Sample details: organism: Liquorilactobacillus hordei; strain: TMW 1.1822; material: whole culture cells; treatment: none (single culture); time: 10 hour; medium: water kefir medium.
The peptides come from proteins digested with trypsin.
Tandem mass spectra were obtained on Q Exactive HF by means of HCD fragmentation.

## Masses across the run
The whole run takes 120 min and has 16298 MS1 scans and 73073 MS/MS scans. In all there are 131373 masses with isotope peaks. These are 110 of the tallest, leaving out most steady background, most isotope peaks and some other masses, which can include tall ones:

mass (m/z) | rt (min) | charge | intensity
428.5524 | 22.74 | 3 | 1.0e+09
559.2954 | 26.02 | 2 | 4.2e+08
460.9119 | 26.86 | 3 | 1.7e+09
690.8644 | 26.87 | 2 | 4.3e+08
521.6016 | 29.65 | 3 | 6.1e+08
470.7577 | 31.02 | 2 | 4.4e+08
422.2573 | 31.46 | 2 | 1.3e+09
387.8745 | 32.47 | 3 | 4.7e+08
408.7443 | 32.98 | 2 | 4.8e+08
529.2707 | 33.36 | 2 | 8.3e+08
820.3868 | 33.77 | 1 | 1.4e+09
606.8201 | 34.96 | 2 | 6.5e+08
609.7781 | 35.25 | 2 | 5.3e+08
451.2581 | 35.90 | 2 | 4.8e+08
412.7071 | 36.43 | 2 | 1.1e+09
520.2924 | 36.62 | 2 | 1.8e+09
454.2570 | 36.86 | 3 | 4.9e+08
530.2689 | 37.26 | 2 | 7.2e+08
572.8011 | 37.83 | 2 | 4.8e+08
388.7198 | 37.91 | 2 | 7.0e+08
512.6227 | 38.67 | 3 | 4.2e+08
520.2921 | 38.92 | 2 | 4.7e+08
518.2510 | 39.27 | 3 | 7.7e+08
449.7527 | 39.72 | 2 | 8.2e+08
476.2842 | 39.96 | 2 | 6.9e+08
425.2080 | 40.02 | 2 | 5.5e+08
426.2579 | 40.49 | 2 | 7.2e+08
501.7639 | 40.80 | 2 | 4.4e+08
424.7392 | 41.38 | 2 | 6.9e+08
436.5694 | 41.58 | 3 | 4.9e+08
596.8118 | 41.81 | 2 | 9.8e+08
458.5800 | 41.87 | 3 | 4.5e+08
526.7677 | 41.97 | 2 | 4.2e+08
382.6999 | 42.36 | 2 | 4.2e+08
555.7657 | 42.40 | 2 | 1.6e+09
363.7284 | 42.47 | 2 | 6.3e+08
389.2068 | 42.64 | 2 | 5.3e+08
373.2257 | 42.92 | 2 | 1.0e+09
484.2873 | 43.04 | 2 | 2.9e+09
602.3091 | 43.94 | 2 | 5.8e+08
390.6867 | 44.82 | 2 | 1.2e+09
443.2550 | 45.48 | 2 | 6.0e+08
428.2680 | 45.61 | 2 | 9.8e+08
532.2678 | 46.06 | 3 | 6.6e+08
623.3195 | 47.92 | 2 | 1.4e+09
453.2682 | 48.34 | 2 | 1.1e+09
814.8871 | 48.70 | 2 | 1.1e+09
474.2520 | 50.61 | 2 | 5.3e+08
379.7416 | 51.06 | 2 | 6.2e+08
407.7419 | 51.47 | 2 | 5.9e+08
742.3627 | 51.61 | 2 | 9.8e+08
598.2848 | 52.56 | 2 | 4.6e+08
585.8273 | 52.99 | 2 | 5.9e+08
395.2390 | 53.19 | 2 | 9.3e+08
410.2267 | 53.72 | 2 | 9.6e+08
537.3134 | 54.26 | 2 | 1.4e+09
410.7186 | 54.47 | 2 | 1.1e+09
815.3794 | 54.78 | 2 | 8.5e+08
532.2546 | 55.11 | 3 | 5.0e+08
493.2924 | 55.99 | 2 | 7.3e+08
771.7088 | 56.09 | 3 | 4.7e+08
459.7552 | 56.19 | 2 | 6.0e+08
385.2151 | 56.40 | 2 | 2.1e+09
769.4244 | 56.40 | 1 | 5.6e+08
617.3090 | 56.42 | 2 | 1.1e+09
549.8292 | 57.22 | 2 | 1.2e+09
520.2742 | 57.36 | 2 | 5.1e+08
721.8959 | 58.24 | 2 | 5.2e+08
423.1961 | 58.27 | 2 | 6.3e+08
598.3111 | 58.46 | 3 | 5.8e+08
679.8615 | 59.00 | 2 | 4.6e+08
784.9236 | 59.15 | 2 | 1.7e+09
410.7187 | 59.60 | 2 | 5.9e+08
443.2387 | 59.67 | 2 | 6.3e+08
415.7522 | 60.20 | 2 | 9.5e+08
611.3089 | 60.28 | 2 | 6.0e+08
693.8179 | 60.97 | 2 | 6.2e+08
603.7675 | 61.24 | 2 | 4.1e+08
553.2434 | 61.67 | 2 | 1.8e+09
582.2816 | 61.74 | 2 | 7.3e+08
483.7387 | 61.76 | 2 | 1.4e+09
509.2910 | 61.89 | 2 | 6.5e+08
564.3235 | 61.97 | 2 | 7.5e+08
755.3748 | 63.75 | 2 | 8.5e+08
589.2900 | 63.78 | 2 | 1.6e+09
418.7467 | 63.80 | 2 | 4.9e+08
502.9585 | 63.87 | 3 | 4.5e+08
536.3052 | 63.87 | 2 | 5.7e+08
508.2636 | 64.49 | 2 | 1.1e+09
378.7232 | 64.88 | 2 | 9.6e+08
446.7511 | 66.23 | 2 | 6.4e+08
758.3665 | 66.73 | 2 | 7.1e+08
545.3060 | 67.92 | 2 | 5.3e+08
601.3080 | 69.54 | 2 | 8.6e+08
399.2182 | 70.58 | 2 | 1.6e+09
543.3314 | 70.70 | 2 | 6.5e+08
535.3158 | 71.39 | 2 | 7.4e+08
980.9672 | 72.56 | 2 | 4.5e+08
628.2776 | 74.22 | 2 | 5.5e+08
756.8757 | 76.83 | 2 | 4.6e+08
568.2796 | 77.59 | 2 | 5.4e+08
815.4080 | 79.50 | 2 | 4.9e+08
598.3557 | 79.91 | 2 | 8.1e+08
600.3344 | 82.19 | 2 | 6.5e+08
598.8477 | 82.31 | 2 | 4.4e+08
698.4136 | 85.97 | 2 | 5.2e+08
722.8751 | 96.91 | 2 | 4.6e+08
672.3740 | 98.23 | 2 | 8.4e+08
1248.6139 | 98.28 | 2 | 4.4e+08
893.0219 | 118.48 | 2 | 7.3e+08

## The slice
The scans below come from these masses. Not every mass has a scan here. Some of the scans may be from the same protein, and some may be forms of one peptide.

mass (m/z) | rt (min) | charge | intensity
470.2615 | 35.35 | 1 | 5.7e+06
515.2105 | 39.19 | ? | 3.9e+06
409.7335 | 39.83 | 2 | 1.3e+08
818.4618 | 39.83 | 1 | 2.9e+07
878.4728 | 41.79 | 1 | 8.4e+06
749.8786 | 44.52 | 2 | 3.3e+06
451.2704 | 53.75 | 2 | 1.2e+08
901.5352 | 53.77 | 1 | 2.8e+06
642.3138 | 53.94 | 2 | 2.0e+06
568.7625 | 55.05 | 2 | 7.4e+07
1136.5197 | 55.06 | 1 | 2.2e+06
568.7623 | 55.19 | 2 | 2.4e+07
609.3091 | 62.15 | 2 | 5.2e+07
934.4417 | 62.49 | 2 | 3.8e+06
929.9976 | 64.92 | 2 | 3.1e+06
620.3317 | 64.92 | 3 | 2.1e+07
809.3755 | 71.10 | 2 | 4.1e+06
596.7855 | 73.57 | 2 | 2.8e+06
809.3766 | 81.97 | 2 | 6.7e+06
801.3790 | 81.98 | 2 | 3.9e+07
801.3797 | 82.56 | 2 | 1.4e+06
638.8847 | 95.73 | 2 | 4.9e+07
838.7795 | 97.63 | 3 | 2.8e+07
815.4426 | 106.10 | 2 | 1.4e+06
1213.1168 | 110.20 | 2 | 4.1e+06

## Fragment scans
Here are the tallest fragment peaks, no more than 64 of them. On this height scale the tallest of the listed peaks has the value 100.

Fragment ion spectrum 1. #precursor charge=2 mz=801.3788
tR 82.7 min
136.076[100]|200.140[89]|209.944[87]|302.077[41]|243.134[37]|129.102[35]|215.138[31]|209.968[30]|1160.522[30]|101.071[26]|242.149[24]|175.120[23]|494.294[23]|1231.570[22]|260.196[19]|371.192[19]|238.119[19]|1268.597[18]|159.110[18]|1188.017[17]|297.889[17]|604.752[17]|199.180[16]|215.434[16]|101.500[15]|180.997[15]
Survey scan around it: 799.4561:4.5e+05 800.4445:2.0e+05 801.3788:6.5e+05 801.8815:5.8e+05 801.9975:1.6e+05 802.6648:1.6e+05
Assignment: IEQANEEYMFSLK
Confidence: high
Protein: Universal stress protein (BSQ49_00220, A0A3Q8CKZ3, Liquorilactobacillus hordei)
Peak assignments:
imm. Q	101.071
y1-H2O	129.102
imm. Y	136.076
a2	215.138
b2	243.134
y2	260.196
b3	371.192
y4	494.294
y9	1160.522
y10	1231.570

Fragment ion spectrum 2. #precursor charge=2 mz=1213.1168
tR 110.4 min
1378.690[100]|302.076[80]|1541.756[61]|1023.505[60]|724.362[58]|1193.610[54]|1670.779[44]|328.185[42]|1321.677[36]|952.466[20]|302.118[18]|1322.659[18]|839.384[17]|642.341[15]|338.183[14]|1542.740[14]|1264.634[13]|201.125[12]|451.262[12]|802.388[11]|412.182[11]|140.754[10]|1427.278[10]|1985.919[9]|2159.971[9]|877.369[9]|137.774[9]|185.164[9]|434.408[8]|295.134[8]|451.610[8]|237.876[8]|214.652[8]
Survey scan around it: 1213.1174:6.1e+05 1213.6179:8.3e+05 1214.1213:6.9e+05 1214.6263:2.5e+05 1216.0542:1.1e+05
Assignment: VLDLNSLEYGGAGIALDGSEIYR
Confidence: very high
Protein: Universal stress protein (BSQ49_00220, A0A3Q8CKZ3, Liquorilactobacillus hordei)
Peak assignments:
a2	185.164
b3	328.185
y2	338.183
y3	451.262
b6	642.341
y6	724.362
y7	839.384
y8	952.466
y9	1023.505
y11	1193.610
y12	1264.634
y13	1321.677
y14	1378.690
y15	1541.756
y16	1670.779

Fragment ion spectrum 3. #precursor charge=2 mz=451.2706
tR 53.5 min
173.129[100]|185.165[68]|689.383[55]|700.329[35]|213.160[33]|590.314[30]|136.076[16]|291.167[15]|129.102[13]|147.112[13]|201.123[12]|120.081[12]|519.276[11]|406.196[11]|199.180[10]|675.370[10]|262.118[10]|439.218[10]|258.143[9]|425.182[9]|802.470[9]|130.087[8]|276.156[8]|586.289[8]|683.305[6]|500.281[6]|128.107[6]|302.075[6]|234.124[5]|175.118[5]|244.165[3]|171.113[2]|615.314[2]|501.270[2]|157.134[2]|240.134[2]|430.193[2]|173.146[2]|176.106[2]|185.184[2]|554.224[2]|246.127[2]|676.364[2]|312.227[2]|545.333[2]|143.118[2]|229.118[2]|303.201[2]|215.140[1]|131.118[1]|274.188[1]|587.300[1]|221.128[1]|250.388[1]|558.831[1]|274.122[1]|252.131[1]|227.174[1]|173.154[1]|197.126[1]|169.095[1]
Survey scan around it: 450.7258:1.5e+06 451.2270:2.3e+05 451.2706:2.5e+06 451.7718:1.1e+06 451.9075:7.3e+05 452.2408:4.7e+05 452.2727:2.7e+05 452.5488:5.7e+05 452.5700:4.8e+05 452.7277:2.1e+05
Assignment: VLVAIDGSK
Confidence: very high
Protein: Universal stress protein (BSQ49_00220, A0A3Q8CKZ3, Liquorilactobacillus hordei)
Peak assignments:
y1-H2O	129.102
y1-NH3	130.087
VA-CO internal	143.118
y1	147.112
VA internal	171.113
a2	185.165
ID-CO internal	201.123
b2	213.160
ID internal	229.118
y3	291.167
b3	312.227
y4	406.196
y5-H2O	501.270
y5	519.276
y6	590.314
y7	689.383
y8	802.470

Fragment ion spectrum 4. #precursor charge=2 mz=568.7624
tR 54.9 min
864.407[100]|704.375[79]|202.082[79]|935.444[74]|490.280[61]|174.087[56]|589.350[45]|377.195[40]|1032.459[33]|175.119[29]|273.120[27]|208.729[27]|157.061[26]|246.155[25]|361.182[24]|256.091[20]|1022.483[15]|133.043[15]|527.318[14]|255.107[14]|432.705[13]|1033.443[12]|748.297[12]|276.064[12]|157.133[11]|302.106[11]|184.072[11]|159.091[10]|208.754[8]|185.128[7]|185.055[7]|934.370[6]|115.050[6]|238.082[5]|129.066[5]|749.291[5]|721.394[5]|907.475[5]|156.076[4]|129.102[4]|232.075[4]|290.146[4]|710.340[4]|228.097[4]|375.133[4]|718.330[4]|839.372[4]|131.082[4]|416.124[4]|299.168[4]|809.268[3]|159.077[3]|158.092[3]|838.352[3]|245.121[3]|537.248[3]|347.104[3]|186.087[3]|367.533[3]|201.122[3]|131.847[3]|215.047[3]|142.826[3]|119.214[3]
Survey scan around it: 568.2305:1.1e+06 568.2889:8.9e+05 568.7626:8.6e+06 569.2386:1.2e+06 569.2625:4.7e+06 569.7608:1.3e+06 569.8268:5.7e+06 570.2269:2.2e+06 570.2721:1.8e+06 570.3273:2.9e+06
Assignment: NSAC(cam)DVLMAR
Confidence: very high
Protein: Universal stress protein (BSQ49_00220, A0A3Q8CKZ3, Liquorilactobacillus hordei)
Peak assignments:
SA-CO internal	131.082
imm. C(cam)	133.043
y1-NH3	158.092
SA internal	159.077
a2	174.087
y1	175.119
b2-H2O	184.072
b2-NH3	185.055
b2	202.082
AC(cam) internal	232.075
a3	245.121
y2	246.155
b3-H2O	255.107
b3-NH3	256.091
b3	273.120
C(cam)D internal	276.064
AC(cam)D internal	347.104
C(cam)DV internal	375.133
y3	377.195
b4-NH3	416.124
y7²⁺	432.705
y4	490.280
y5	589.350
y6	704.375
y7	864.407
y8	935.444
y9	1022.483

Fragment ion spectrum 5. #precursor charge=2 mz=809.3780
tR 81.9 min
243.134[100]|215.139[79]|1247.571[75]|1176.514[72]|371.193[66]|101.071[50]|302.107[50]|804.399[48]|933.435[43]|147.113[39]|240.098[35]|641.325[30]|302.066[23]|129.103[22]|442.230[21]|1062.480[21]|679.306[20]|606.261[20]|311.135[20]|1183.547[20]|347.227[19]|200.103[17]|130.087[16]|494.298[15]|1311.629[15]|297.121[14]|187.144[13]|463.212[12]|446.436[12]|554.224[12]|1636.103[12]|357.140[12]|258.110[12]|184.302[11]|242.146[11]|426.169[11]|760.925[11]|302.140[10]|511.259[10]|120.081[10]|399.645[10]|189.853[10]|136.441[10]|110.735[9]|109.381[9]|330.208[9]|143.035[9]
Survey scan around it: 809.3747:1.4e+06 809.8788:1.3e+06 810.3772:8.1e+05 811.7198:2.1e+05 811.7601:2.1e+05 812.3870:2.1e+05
Relative to scan 1, this peptide measures about 16.00 Da heavier. Shared peaks include that scan's b2, b3 and y4. Moved by the same mass: that scan's y9 to 1176.514, y10 to 1247.571.
Assignment: IEQANEEYM(ox)FSLK
Confidence: very high
Protein: Universal stress protein (BSQ49_00220, A0A3Q8CKZ3, Liquorilactobacillus hordei)
Peak assignments:
imm. Q	101.071
imm. F	120.081
y1-H2O	129.103
y1-NH3	130.087
y1	147.113
QA internal	200.103
a2	215.139
EQ-H2O internal	240.098
b2	243.134
EQ internal	258.110
y3-NH3	330.208
y3	347.227
b3	371.193
b4	442.230
y4	494.298
y5	641.325
y11-H2O²⁺	679.306
y6	804.399
y7	933.435
y8	1062.480
y9	1176.514
y10	1247.571
y11-CH4SO	1311.629

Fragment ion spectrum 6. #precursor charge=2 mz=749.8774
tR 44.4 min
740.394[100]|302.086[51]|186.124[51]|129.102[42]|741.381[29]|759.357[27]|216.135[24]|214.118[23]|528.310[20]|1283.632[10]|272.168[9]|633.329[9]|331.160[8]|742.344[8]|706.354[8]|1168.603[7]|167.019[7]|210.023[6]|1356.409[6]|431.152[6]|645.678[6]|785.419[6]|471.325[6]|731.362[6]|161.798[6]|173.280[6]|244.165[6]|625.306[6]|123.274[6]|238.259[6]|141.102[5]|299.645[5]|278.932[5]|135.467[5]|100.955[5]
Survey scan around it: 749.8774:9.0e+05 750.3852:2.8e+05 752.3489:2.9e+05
Assignment: SKDSNNIPDLNGPK
Confidence: high
Protein: Divalent metal cation transporter (BSQ49_01255, A0A3Q8C8J7, Liquorilactobacillus hordei)
Peak assignments:
y1-H2O	129.102
b2	216.135
y2	244.165
b3	331.160
DSNN internal	431.152
y5	528.310
y13²⁺	706.354
a7	731.362
y7	740.394
b7-NH3	742.344
b7	759.357
y11	1168.603
y12	1283.632

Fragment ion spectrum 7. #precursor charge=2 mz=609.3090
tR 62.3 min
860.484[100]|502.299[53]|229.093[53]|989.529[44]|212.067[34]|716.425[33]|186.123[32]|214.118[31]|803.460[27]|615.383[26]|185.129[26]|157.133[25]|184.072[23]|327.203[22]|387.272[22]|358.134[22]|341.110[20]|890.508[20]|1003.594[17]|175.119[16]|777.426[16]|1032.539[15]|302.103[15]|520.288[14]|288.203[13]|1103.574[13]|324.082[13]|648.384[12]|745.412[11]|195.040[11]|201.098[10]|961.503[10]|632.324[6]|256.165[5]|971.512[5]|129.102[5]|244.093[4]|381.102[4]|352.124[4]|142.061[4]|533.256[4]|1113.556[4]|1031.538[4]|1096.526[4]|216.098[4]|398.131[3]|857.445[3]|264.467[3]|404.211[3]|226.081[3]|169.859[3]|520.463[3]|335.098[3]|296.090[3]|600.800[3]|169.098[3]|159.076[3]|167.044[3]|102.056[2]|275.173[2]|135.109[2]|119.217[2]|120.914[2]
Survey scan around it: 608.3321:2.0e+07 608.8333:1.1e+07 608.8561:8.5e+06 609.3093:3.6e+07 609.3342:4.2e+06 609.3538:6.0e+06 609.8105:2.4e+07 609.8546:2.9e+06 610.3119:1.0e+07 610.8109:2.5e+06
Assignment: NNEGSTLDVLR
Confidence: very high
Protein: Universal stress protein (BSQ49_00220, A0A3Q8CKZ3, Liquorilactobacillus hordei)
Peak assignments:
imm. E	102.056
y1	175.119
a2	201.098
b2-NH3	212.067
NE-CO internal	216.098
NE-H2O internal	226.081
b2	229.093
NE internal	244.093
y2	288.203
b3-NH3	341.110
b3	358.134
y3	387.272
b4-NH3	398.131
y4	502.299
precursor-NH3²⁺	600.800
y5	615.383
y6	716.425
y7	803.460
y8	860.484
y9-H2O	971.512
y9	989.529
y10	1103.574
Probable second peptide in the scan: NVLLEKPFTR (2+, m/z 608.85): b2 214.118, b3 327.203, y4 520.288, y5 648.384, y6 777.426, y7 890.508, y8 1003.594

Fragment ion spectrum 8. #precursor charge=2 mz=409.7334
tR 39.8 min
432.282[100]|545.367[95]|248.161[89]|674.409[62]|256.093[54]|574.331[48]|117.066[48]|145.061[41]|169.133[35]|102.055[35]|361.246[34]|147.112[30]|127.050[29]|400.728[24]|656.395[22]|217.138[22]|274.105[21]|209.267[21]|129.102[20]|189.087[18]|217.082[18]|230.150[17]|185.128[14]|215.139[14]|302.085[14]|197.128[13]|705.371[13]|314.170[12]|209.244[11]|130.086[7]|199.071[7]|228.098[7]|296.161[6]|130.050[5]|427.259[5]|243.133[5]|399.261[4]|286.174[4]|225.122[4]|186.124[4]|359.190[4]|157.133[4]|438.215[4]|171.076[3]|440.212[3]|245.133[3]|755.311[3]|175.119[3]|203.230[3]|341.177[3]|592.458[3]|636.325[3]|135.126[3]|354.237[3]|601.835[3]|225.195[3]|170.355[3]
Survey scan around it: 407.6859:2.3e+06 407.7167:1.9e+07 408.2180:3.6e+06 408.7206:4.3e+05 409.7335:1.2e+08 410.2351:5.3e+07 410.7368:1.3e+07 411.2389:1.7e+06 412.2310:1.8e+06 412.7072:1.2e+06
Assignment: GSEIALTK
Confidence: very high
Protein: Universal stress protein (BSQ49_00220, A0A3Q8CKZ3, Liquorilactobacillus hordei)
Peak assignments:
imm. E	102.055
a2	117.066
b2-H2O	127.050
y1-H2O	129.102
y1-NH3	130.086
b2	145.061
y1	147.112
IA-CO internal	157.133
IA internal	185.128
SE-CO internal	189.087
LT-H2O internal	197.128
SE-H2O internal	199.071
LT internal	215.139
SE internal	217.082
EI-H2O internal	225.122
y2-H2O	230.150
EI internal	243.133
y2	248.161
b3-H2O	256.093
b3	274.105
ALT internal	286.174
EIA-H2O internal	296.161
EIA internal	314.170
y3	361.246
IALT internal	399.261
precursor-H2O²⁺	400.728
EIAL internal	427.259
y4	432.282
b5-H2O	440.212
y5	545.367
y6-H2O	656.395
y6	674.409

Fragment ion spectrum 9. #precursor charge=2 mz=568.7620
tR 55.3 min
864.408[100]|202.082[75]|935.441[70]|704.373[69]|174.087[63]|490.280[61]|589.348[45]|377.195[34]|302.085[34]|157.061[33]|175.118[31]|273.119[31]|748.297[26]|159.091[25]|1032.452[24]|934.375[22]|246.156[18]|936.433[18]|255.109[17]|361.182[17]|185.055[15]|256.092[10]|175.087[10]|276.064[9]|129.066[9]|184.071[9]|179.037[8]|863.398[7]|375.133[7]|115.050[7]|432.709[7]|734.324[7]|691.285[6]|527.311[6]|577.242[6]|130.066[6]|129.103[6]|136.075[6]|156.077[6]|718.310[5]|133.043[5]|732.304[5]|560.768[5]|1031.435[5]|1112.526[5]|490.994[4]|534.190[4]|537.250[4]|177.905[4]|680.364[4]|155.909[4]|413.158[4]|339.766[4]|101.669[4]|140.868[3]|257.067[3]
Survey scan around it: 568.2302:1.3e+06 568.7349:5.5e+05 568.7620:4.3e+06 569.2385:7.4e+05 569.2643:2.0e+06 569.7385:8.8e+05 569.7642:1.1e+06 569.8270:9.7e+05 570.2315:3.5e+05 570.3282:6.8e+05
The same precursor as scan 4 and at about the same time. Recurring here: that scan's y2, y3, y4, y5, y6, y7, y7²⁺ and y8.
Assignment: NSAC(cam)DVLMAR
Confidence: very high
Protein: Universal stress protein (BSQ49_00220, A0A3Q8CKZ3, Liquorilactobacillus hordei)
Peak assignments:
imm. C(cam)	133.043
a2	174.087
y1	175.118
b2-H2O	184.071
b2-NH3	185.055
b2	202.082
y2	246.156
b3-H2O	255.109
b3-NH3	256.092
b3	273.119
C(cam)D internal	276.064
C(cam)DV internal	375.133
y3	377.195
y7²⁺	432.709
y4	490.280
y5	589.348
y6	704.373
y7	864.408
y8	935.441

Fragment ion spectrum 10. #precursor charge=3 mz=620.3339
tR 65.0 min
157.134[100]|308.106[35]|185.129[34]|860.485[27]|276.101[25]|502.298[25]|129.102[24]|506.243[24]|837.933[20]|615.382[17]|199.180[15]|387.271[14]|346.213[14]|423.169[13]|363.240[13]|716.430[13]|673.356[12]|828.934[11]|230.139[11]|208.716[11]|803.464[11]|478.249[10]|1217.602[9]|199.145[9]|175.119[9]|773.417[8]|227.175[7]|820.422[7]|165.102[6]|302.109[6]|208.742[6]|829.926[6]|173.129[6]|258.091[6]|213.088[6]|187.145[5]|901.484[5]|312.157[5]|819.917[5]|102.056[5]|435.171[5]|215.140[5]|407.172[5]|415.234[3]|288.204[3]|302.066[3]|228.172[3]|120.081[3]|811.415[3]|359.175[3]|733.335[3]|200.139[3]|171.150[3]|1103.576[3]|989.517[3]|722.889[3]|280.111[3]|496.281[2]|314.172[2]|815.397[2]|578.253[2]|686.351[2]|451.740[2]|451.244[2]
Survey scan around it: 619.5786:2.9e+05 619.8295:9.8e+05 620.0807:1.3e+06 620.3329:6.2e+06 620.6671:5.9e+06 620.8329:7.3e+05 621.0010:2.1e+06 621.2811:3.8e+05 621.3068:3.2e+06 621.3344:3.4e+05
Against scan 7, this peptide measures about 641.38 Da heavier. Shared peaks include that scan's y3, y4, y5, y6, y7, y8, y9 and y10.
Assignment: AIETVKNNEGSTLDVLR
Confidence: very high
Protein: Universal stress protein (BSQ49_00220, A0A3Q8CKZ3, Liquorilactobacillus hordei)
Peak assignments:
imm. E	102.056
a2	157.134
y1	175.119
b2	185.129
TL-CO internal	187.145
TL internal	215.140
VK internal	228.172
y2	288.204
b3	314.172
y3	387.271
b5-H2O	496.281
y4	502.298
y5	615.382
y12²⁺	673.356
y6	716.430
y13²⁺	722.889
y14²⁺	773.417
y7	803.464
y15-H2O²⁺	828.934
y15²⁺	837.933
y8	860.485
y9	989.517
y10	1103.576
y11	1217.602

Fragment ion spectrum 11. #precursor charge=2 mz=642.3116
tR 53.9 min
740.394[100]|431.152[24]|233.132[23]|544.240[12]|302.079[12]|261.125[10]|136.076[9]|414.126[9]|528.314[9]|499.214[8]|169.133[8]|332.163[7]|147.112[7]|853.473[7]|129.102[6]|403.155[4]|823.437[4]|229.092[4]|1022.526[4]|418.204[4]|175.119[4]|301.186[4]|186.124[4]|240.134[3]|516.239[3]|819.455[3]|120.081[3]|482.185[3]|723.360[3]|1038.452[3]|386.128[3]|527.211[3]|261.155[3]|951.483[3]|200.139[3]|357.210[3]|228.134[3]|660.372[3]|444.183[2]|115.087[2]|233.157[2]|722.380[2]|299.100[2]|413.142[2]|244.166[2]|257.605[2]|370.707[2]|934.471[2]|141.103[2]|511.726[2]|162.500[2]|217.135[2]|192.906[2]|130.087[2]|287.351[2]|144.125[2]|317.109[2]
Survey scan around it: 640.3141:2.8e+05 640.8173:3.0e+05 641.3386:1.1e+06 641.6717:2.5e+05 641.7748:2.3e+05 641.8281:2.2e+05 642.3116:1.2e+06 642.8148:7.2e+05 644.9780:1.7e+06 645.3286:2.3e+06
Relative to scan 6, this peptide measures about 215.13 Da lighter. The peaks in common include that scan's y2, y5 and y7.
Assignment: DSNNIPDLNGPK
Confidence: very high
Protein: Divalent metal cation transporter (BSQ49_01255, A0A3Q8C8J7, Liquorilactobacillus hordei)
Peak assignments:
y1-H2O	129.102
y1-NH3	130.087
y1	147.112
NI-CO internal	200.139
NI internal	228.134
NN internal	229.092
y2	244.166
b3-H2O	299.100
y3	301.186
b3	317.109
a4	403.155
b4-H2O	413.142
b4-NH3	414.126
b4	431.152
a5	516.239
b5-NH3	527.211
y5	528.314
b5	544.240
y7-H2O	722.380
y7-NH3	723.360
y7	740.394
y8	853.473
Probable second peptide in the scan: M(ox)IAQYGIASANK (2+, m/z 641.83): b2 261.125, y2 261.155, b3 332.163, y7 660.372, y9 951.483, y10 1022.526

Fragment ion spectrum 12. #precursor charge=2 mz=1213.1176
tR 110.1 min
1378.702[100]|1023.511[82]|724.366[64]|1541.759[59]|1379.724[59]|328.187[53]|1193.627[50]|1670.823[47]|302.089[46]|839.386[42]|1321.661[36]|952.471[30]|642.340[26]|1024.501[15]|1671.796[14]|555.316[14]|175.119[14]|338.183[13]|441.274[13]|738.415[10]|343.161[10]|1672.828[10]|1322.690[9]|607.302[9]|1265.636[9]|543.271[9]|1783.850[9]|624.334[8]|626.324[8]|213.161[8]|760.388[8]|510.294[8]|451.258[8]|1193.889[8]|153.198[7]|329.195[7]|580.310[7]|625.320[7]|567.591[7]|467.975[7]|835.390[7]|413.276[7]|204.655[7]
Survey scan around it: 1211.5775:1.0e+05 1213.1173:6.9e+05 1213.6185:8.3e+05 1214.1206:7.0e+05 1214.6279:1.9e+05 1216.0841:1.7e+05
The same precursor as scan 2 and at about the same time. The peaks in common include scan 2's y6, y7, y8, y9, y11, y13, y14 and y15.
Assignment: VLDLNSLEYGGAGIALDGSEIYR
Confidence: very high
Protein: Universal stress protein (BSQ49_00220, A0A3Q8CKZ3, Liquorilactobacillus hordei)
Peak assignments:
y1	175.119
b2	213.161
b3	328.187
y2	338.183
DLN internal	343.161
a4	413.276
b4	441.274
y3	451.258
b5	555.316
y4	580.310
b6-H2O	624.334
b6-NH3	625.320
b6	642.340
y6	724.366
b7-NH3	738.415
y7	839.386
y8	952.471
y9	1023.511
y11	1193.627
y13	1321.661
y14	1378.702
y15	1541.759
y16	1670.823

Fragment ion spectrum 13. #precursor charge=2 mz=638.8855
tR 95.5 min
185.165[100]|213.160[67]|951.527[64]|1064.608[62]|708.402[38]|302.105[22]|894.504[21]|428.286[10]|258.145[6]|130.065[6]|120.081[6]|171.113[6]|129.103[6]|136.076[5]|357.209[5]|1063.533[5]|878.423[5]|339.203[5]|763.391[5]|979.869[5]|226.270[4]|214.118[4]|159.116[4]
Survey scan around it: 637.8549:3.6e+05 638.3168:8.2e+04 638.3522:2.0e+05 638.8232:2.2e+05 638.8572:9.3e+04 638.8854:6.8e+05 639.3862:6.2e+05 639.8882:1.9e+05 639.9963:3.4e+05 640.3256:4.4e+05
Assignment: LVIGSVASYVIR
Confidence: high
Protein: Universal stress protein (BSQ49_00220, A0A3Q8CKZ3, Liquorilactobacillus hordei)
Peak assignments:
imm. Y	136.076
IG internal	171.113
a2	185.165
b2	213.160
IGS internal	258.145
y6	708.402
y8	894.504
y9	951.527
y10	1064.608

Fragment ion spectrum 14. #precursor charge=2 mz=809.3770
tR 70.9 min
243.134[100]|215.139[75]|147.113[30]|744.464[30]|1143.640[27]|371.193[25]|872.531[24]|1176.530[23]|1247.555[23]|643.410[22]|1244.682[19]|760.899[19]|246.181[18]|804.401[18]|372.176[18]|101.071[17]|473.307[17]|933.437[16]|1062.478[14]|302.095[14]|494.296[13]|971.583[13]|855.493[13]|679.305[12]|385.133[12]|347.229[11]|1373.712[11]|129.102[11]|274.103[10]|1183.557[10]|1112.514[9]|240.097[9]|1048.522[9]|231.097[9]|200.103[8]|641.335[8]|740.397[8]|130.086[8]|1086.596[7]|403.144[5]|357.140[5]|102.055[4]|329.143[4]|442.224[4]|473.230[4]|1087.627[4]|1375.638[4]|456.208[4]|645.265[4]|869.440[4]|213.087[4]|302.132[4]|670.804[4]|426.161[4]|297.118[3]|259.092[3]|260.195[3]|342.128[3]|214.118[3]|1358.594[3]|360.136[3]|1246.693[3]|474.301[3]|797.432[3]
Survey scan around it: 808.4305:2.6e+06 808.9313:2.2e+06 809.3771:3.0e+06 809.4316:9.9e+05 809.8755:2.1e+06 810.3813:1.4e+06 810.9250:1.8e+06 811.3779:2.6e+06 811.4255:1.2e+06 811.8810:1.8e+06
Same precursor as scan 5, but 11 min earlier. Shared peaks include that scan's y3, y4, y5, y6, y7, y8, y9 and y10.
Assignment: IEQANEEYM(ox)FSLK
Confidence: very high
Protein: Universal stress protein (BSQ49_00220, A0A3Q8CKZ3, Liquorilactobacillus hordei)
Peak assignments:
imm. Q	101.071
imm. E	102.055
y1-H2O	129.102
y1-NH3	130.086
y1	147.113
QA internal	200.103
a2	215.139
EE-CO internal	231.097
b2	243.134
EE internal	259.092
y2	260.195
EQA internal	329.143
y3	347.229
b3	371.193
b4	442.224
y4	494.296
y5	641.335
y11-H2O²⁺	679.305
y6-CH4SO	740.397
y6	804.401
y7-CH4SO	869.440
y7	933.437
y8	1062.478
y9	1176.530
y10-CH4SO	1183.557
y10	1247.555
y11-NH3	1358.594
y11	1375.638
Probable second peptide in the scan: LEETGDVQTGINIVK (2+, m/z 808.43): y2 246.181, b3 372.176, y4 473.307, y6 643.410, y7 744.464, y9 971.583, y11 1143.640, y12 1244.682

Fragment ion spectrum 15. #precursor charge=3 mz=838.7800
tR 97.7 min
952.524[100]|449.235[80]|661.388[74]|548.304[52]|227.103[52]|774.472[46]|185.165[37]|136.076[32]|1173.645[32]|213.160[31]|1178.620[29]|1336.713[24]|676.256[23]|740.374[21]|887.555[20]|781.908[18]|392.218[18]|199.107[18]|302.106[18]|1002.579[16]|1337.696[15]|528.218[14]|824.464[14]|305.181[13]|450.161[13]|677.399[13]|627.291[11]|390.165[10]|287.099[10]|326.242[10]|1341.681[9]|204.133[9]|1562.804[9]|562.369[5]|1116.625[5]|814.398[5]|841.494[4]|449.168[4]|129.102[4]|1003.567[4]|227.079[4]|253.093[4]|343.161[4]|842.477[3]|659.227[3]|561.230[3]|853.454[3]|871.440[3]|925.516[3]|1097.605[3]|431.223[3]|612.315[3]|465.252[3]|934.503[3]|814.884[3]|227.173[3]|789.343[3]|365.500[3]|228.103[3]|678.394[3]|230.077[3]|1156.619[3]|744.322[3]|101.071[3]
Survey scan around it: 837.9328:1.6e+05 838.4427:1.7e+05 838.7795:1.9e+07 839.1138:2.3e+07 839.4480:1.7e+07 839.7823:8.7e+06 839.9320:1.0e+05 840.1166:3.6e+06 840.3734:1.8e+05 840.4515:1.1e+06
Assignment: LVIVHDFQPEYGNDLILVGSTGK
Confidence: very high
Protein: Universal stress protein (BSQ49_00220, A0A3Q8CKZ3, Liquorilactobacillus hordei)
Peak assignments:
imm. Q	101.071
y1-H2O	129.102
imm. Y	136.076
a2	185.165
PE-CO internal	199.107
y2	204.133
b2	213.160
PE internal	227.103
LI internal	227.173
ND internal	230.077
HD internal	253.093
GND internal	287.099
y3	305.181
b3	326.242
NDL internal	343.161
PEY internal	390.165
y4	392.218
y5-H2O	431.223
y5	449.235
YGND internal	450.161
HDFQ internal	528.218
y6	548.304
PEYGN internal	561.230
b5	562.369
y7	661.388
PEYGND internal	676.256
b6	677.399
y8	774.472
y15²⁺	781.908
b14²⁺	814.398
b7	824.464
y9	887.555
b8-H2O	934.503
b8	952.524
y10	1002.579
y11	1116.625
y12-NH3	1156.619
y12	1173.645
b10	1178.620
y13	1336.713
b11	1341.681
y15	1562.804

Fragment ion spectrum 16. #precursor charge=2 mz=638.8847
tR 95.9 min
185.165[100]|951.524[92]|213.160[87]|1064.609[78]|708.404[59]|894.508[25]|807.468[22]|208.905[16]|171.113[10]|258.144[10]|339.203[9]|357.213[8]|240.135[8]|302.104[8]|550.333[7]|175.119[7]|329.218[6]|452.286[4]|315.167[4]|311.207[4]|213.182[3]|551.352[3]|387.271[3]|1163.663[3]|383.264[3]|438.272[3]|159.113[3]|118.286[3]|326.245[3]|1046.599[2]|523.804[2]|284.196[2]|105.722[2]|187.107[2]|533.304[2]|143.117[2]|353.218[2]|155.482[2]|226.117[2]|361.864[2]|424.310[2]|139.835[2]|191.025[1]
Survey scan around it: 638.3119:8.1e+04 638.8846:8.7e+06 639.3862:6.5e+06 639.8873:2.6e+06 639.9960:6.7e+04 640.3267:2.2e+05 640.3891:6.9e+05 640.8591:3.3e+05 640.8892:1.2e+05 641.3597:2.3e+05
Same precursor as scan 13 and at about the same time. Recurring here: that scan's b2, y6, y8, y9 and y10.
Assignment: LVIGSVASYVIR
Confidence: very high
Protein: Universal stress protein (BSQ49_00220, A0A3Q8CKZ3, Liquorilactobacillus hordei)
Peak assignments:
IG-CO internal	143.117
SV-CO internal	159.113
IG internal	171.113
y1	175.119
a2	185.165
SV internal	187.107
b2	213.160
IGS-H2O internal	240.135
IGS internal	258.144
GSVA internal	315.167
b3	326.245
VIGS internal	357.213
b4	383.264
y3	387.271
b5-H2O	452.286
y10-H2O²⁺	523.804
y4-NH3	533.304
y4	550.333
b6-H2O	551.352
y6	708.404
y7	807.468
y8	894.508
y9	951.524
y10-H2O	1046.599
y10	1064.609
y11	1163.663

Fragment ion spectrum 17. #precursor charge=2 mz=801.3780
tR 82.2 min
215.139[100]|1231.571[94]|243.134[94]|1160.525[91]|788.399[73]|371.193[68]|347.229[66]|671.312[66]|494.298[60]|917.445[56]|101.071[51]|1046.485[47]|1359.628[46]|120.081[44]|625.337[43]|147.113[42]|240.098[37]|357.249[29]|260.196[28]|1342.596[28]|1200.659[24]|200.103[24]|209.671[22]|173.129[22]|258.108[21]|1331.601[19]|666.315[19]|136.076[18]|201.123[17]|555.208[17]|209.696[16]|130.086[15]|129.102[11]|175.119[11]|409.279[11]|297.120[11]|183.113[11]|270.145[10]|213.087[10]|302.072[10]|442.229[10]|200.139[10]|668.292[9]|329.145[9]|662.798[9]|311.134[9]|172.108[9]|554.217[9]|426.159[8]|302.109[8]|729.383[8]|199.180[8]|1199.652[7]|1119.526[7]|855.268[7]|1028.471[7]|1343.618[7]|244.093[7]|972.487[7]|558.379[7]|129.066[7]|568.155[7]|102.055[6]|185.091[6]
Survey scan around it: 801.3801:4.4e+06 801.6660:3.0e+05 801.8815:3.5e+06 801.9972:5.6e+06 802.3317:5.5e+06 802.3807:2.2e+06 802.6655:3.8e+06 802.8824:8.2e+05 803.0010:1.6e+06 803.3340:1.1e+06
The same precursor as scan 1. Recurring here: scan 1's b2, b3, y2, y4, y9 and y10.
Assignment: IEQANEEYMFSLK
Confidence: very high
Protein: Universal stress protein (BSQ49_00220, A0A3Q8CKZ3, Liquorilactobacillus hordei)
Peak assignments:
imm. Q	101.071
imm. E	102.055
imm. F	120.081
y1-H2O	129.102
y1-NH3	130.086
imm. Y	136.076
y1	147.113
QA-CO internal	172.108
SL-CO internal	173.129
SL-H2O internal	183.113
QA internal	200.103
SL internal	201.123
a2	215.139
EQ-H2O internal	240.098
b2	243.134
NE internal	244.093
EQ internal	258.108
y2	260.196
EQA-H2O internal	311.134
EQA internal	329.145
y3	347.229
b3	371.193
b4	442.229
y4	494.298
y5	625.337
b6-NH3	668.292
y11-H2O²⁺	671.312
y6	788.399
y7	917.445
y8-H2O	1028.471
y8	1046.485
y9	1160.525
y10	1231.571
y11-NH3	1342.596
y11	1359.628

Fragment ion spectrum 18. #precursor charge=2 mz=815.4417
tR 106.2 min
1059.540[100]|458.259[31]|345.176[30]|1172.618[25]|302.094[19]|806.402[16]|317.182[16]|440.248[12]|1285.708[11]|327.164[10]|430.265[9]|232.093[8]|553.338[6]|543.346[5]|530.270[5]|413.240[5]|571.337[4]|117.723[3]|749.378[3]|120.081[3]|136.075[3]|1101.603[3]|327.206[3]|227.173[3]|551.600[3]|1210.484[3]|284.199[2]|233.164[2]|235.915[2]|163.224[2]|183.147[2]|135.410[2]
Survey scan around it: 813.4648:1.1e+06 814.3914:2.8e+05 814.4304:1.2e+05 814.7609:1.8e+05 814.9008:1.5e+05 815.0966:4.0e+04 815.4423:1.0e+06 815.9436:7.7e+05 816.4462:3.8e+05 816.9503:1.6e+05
Assignment: SSGLILPGVGAFGPAMR
Confidence: high
Protein: Imidazole glycerol phosphate synthase subunit HisH (hisH, A0A3Q8CA57, Liquorilactobacillus hordei)
Peak assignments:
imm. F	120.081
LI internal	227.173
b3	232.093
a4	317.182
b4-H2O	327.164
b4	345.176
a5	430.265
b5-H2O	440.248
b5	458.259
y11²⁺	530.270
a6	543.346
b6-H2O	553.338
b6	571.337
y7	749.378
y8	806.402
y11	1059.540
y12	1172.618
y13	1285.708

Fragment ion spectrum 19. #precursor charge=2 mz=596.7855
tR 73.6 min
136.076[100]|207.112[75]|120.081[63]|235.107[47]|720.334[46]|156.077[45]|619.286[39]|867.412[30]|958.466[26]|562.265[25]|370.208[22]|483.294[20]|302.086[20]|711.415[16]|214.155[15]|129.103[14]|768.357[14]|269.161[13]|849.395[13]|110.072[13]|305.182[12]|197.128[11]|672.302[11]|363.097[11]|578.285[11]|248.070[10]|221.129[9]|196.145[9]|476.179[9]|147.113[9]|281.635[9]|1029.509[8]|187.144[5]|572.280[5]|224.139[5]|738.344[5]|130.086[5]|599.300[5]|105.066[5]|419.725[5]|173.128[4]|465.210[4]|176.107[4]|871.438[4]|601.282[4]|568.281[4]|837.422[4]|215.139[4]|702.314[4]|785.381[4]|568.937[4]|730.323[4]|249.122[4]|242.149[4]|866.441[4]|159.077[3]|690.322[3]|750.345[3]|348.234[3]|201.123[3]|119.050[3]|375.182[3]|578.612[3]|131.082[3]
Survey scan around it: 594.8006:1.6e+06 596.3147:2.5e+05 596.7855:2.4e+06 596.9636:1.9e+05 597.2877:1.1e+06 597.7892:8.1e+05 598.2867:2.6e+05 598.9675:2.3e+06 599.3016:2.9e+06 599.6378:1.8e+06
Assignment: YASC(cam)DILTIH
Confidence: very high
Protein: Universal stress protein (BSQ49_08025, A0A3Q8CT58, Liquorilactobacillus hordei)
Peak assignments:
imm. H	110.072
AS-CO internal	131.082
imm. Y	136.076
y1	156.077
AS internal	159.077
LT-CO internal	187.144
LT-H2O internal	197.128
a2	207.112
LT internal	215.139
b2	235.107
SC(cam) internal	248.070
y2	269.161
SC(cam)D internal	363.097
y3	370.208
SC(cam)DI internal	476.179
y4	483.294
y6	711.415
y7	871.438
y8	958.466
y9	1029.509

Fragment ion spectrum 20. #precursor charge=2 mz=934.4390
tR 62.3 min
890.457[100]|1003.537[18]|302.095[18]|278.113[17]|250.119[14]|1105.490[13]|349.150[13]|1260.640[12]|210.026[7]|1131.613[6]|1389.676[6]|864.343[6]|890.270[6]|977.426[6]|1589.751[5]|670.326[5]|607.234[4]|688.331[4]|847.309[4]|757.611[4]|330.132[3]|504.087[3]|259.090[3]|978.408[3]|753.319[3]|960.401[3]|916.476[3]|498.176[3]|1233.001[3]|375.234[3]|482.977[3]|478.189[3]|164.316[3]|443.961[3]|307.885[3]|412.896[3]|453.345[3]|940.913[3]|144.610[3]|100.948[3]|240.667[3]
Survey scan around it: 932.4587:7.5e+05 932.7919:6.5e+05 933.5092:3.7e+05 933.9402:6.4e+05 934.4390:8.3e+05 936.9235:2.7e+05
Assignment: unassigned

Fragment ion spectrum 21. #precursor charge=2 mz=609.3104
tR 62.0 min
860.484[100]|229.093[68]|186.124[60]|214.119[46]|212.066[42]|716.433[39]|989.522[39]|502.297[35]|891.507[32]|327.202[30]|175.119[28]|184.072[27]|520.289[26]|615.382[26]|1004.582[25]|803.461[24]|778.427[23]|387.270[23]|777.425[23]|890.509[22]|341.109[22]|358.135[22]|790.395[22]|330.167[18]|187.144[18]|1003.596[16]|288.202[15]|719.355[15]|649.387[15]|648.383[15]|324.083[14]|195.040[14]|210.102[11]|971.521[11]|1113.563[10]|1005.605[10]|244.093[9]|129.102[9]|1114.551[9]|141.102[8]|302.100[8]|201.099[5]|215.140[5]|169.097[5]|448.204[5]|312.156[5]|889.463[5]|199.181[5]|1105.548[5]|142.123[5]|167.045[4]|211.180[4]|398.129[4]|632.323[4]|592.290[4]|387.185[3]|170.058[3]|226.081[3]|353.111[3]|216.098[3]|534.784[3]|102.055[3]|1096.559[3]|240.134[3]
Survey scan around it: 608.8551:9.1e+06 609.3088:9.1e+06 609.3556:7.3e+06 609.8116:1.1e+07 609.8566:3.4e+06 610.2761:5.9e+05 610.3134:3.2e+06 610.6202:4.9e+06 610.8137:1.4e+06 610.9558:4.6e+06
Same precursor as scan 7 and at about the same time. Shared peaks include that scan's y2, y3, y4, y5, y6, y7, y8 and y9.
Assignment: NNEGSTLDVLR
Confidence: very high
Protein: Universal stress protein (BSQ49_00220, A0A3Q8CKZ3, Liquorilactobacillus hordei)
Peak assignments:
imm. E	102.055
y1	175.119
TL-CO internal	187.144
a2	201.099
b2-NH3	212.066
TL internal	215.140
NE-CO internal	216.098
NE-H2O internal	226.081
b2	229.093
NE internal	244.093
y2	288.202
TLD-H2O internal	312.156
TLD internal	330.167
b3-NH3	341.109
b3	358.135
y3	387.270
b4-NH3	398.129
y4	502.297
y5	615.382
y6	716.433
y7	803.461
y8	860.484
y9-H2O	971.521
y9	989.522
Probable second peptide in the scan: NVLLEKPFTR (2+, m/z 608.85): b2 214.119, b3 327.202, y4 520.289, y5 648.383, y6 777.425, y7 890.509, y8 1003.596

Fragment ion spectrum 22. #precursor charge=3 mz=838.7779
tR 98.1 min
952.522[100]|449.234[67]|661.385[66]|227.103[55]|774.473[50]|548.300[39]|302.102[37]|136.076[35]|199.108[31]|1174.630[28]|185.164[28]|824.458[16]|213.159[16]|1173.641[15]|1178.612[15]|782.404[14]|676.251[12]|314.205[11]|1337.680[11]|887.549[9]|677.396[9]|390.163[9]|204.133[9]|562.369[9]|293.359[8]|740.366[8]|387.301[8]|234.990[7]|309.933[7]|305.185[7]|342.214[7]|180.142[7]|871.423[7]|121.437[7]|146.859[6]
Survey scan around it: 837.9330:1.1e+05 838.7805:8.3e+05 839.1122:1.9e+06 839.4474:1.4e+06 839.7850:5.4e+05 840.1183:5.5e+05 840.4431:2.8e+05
The same precursor as scan 15 and at about the same time. Shared peaks include that scan's y2, y3, y5, y6, y7, y8, y9 and y12.
Assignment: LVIVHDFQPEYGNDLILVGSTGK
Confidence: very high
Protein: Universal stress protein (BSQ49_00220, A0A3Q8CKZ3, Liquorilactobacillus hordei)
Peak assignments:
imm. Y	136.076
a2	185.164
PE-CO internal	199.108
y2	204.133
b2	213.159
PE internal	227.103
y3	305.185
PEY internal	390.163
y5	449.234
y6	548.300
b5	562.369
y7	661.385
PEYGND internal	676.251
b6	677.396
y8	774.473
b7	824.458
y9	887.549
b8	952.522
y12	1173.641
b10	1178.612

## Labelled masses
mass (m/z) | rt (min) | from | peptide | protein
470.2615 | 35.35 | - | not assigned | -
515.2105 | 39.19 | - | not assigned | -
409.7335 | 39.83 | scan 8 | GSEIALTK | Universal stress protein (A0A3Q8CKZ3)
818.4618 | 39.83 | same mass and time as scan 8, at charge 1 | GSEIALTK | Universal stress protein (A0A3Q8CKZ3)
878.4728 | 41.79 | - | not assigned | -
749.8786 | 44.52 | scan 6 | SKDSNNIPDLNGPK | Divalent metal cation transporter (A0A3Q8C8J7)
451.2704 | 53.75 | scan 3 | VLVAIDGSK | Universal stress protein (A0A3Q8CKZ3)
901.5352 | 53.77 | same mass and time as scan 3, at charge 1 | VLVAIDGSK | Universal stress protein (A0A3Q8CKZ3)
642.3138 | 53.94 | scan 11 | DSNNIPDLNGPK | Divalent metal cation transporter (A0A3Q8C8J7)
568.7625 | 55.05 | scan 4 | NSAC(cam)DVLMAR | Universal stress protein (A0A3Q8CKZ3)
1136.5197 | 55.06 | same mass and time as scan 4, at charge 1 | NSAC(cam)DVLMAR | Universal stress protein (A0A3Q8CKZ3)
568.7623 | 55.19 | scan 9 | NSAC(cam)DVLMAR | Universal stress protein (A0A3Q8CKZ3)
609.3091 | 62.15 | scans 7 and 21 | NNEGSTLDVLR | Universal stress protein (A0A3Q8CKZ3)
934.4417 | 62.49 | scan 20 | not assigned | -
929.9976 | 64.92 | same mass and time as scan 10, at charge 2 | AIETVKNNEGSTLDVLR | Universal stress protein (A0A3Q8CKZ3)
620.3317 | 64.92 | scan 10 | AIETVKNNEGSTLDVLR | Universal stress protein (A0A3Q8CKZ3)
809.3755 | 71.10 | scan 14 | IEQANEEYM(ox)FSLK | Universal stress protein (A0A3Q8CKZ3)
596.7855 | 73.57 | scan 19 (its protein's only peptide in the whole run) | YASC(cam)DILTIH | Universal stress protein (A0A3Q8CT58) (rests on one peptide)
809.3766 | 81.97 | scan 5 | IEQANEEYM(ox)FSLK | Universal stress protein (A0A3Q8CKZ3)
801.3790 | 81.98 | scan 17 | IEQANEEYMFSLK | Universal stress protein (A0A3Q8CKZ3)
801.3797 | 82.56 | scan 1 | IEQANEEYMFSLK | Universal stress protein (A0A3Q8CKZ3)
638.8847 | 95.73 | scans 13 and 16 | LVIGSVASYVIR | Universal stress protein (A0A3Q8CKZ3)
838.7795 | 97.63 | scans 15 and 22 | LVIVHDFQPEYGNDLILVGSTGK | Universal stress protein (A0A3Q8CKZ3)
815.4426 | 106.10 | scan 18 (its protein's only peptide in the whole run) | SSGLILPGVGAFGPAMR | hisH (rests on one peptide)
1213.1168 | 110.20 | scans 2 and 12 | VLDLNSLEYGGAGIALDGSEIYR | Universal stress protein (A0A3Q8CKZ3)

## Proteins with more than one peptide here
- Scans 1, 2, 3, 4, 5, 7, 8, 9, 10, 12, 13, 14, 15, 16, 17, 21 and 22: 9 peptides of Universal stress protein (BSQ49_00220, A0A3Q8CKZ3, Liquorilactobacillus hordei). These scans cover residues 8-77, 102-124 and 130-151 of its 152 residues.
- Scans 6 and 11: 2 peptides of Divalent metal cation transporter (BSQ49_01255, A0A3Q8C8J7, Liquorilactobacillus hordei). These scans cover residues 5-18 of its 409 residues.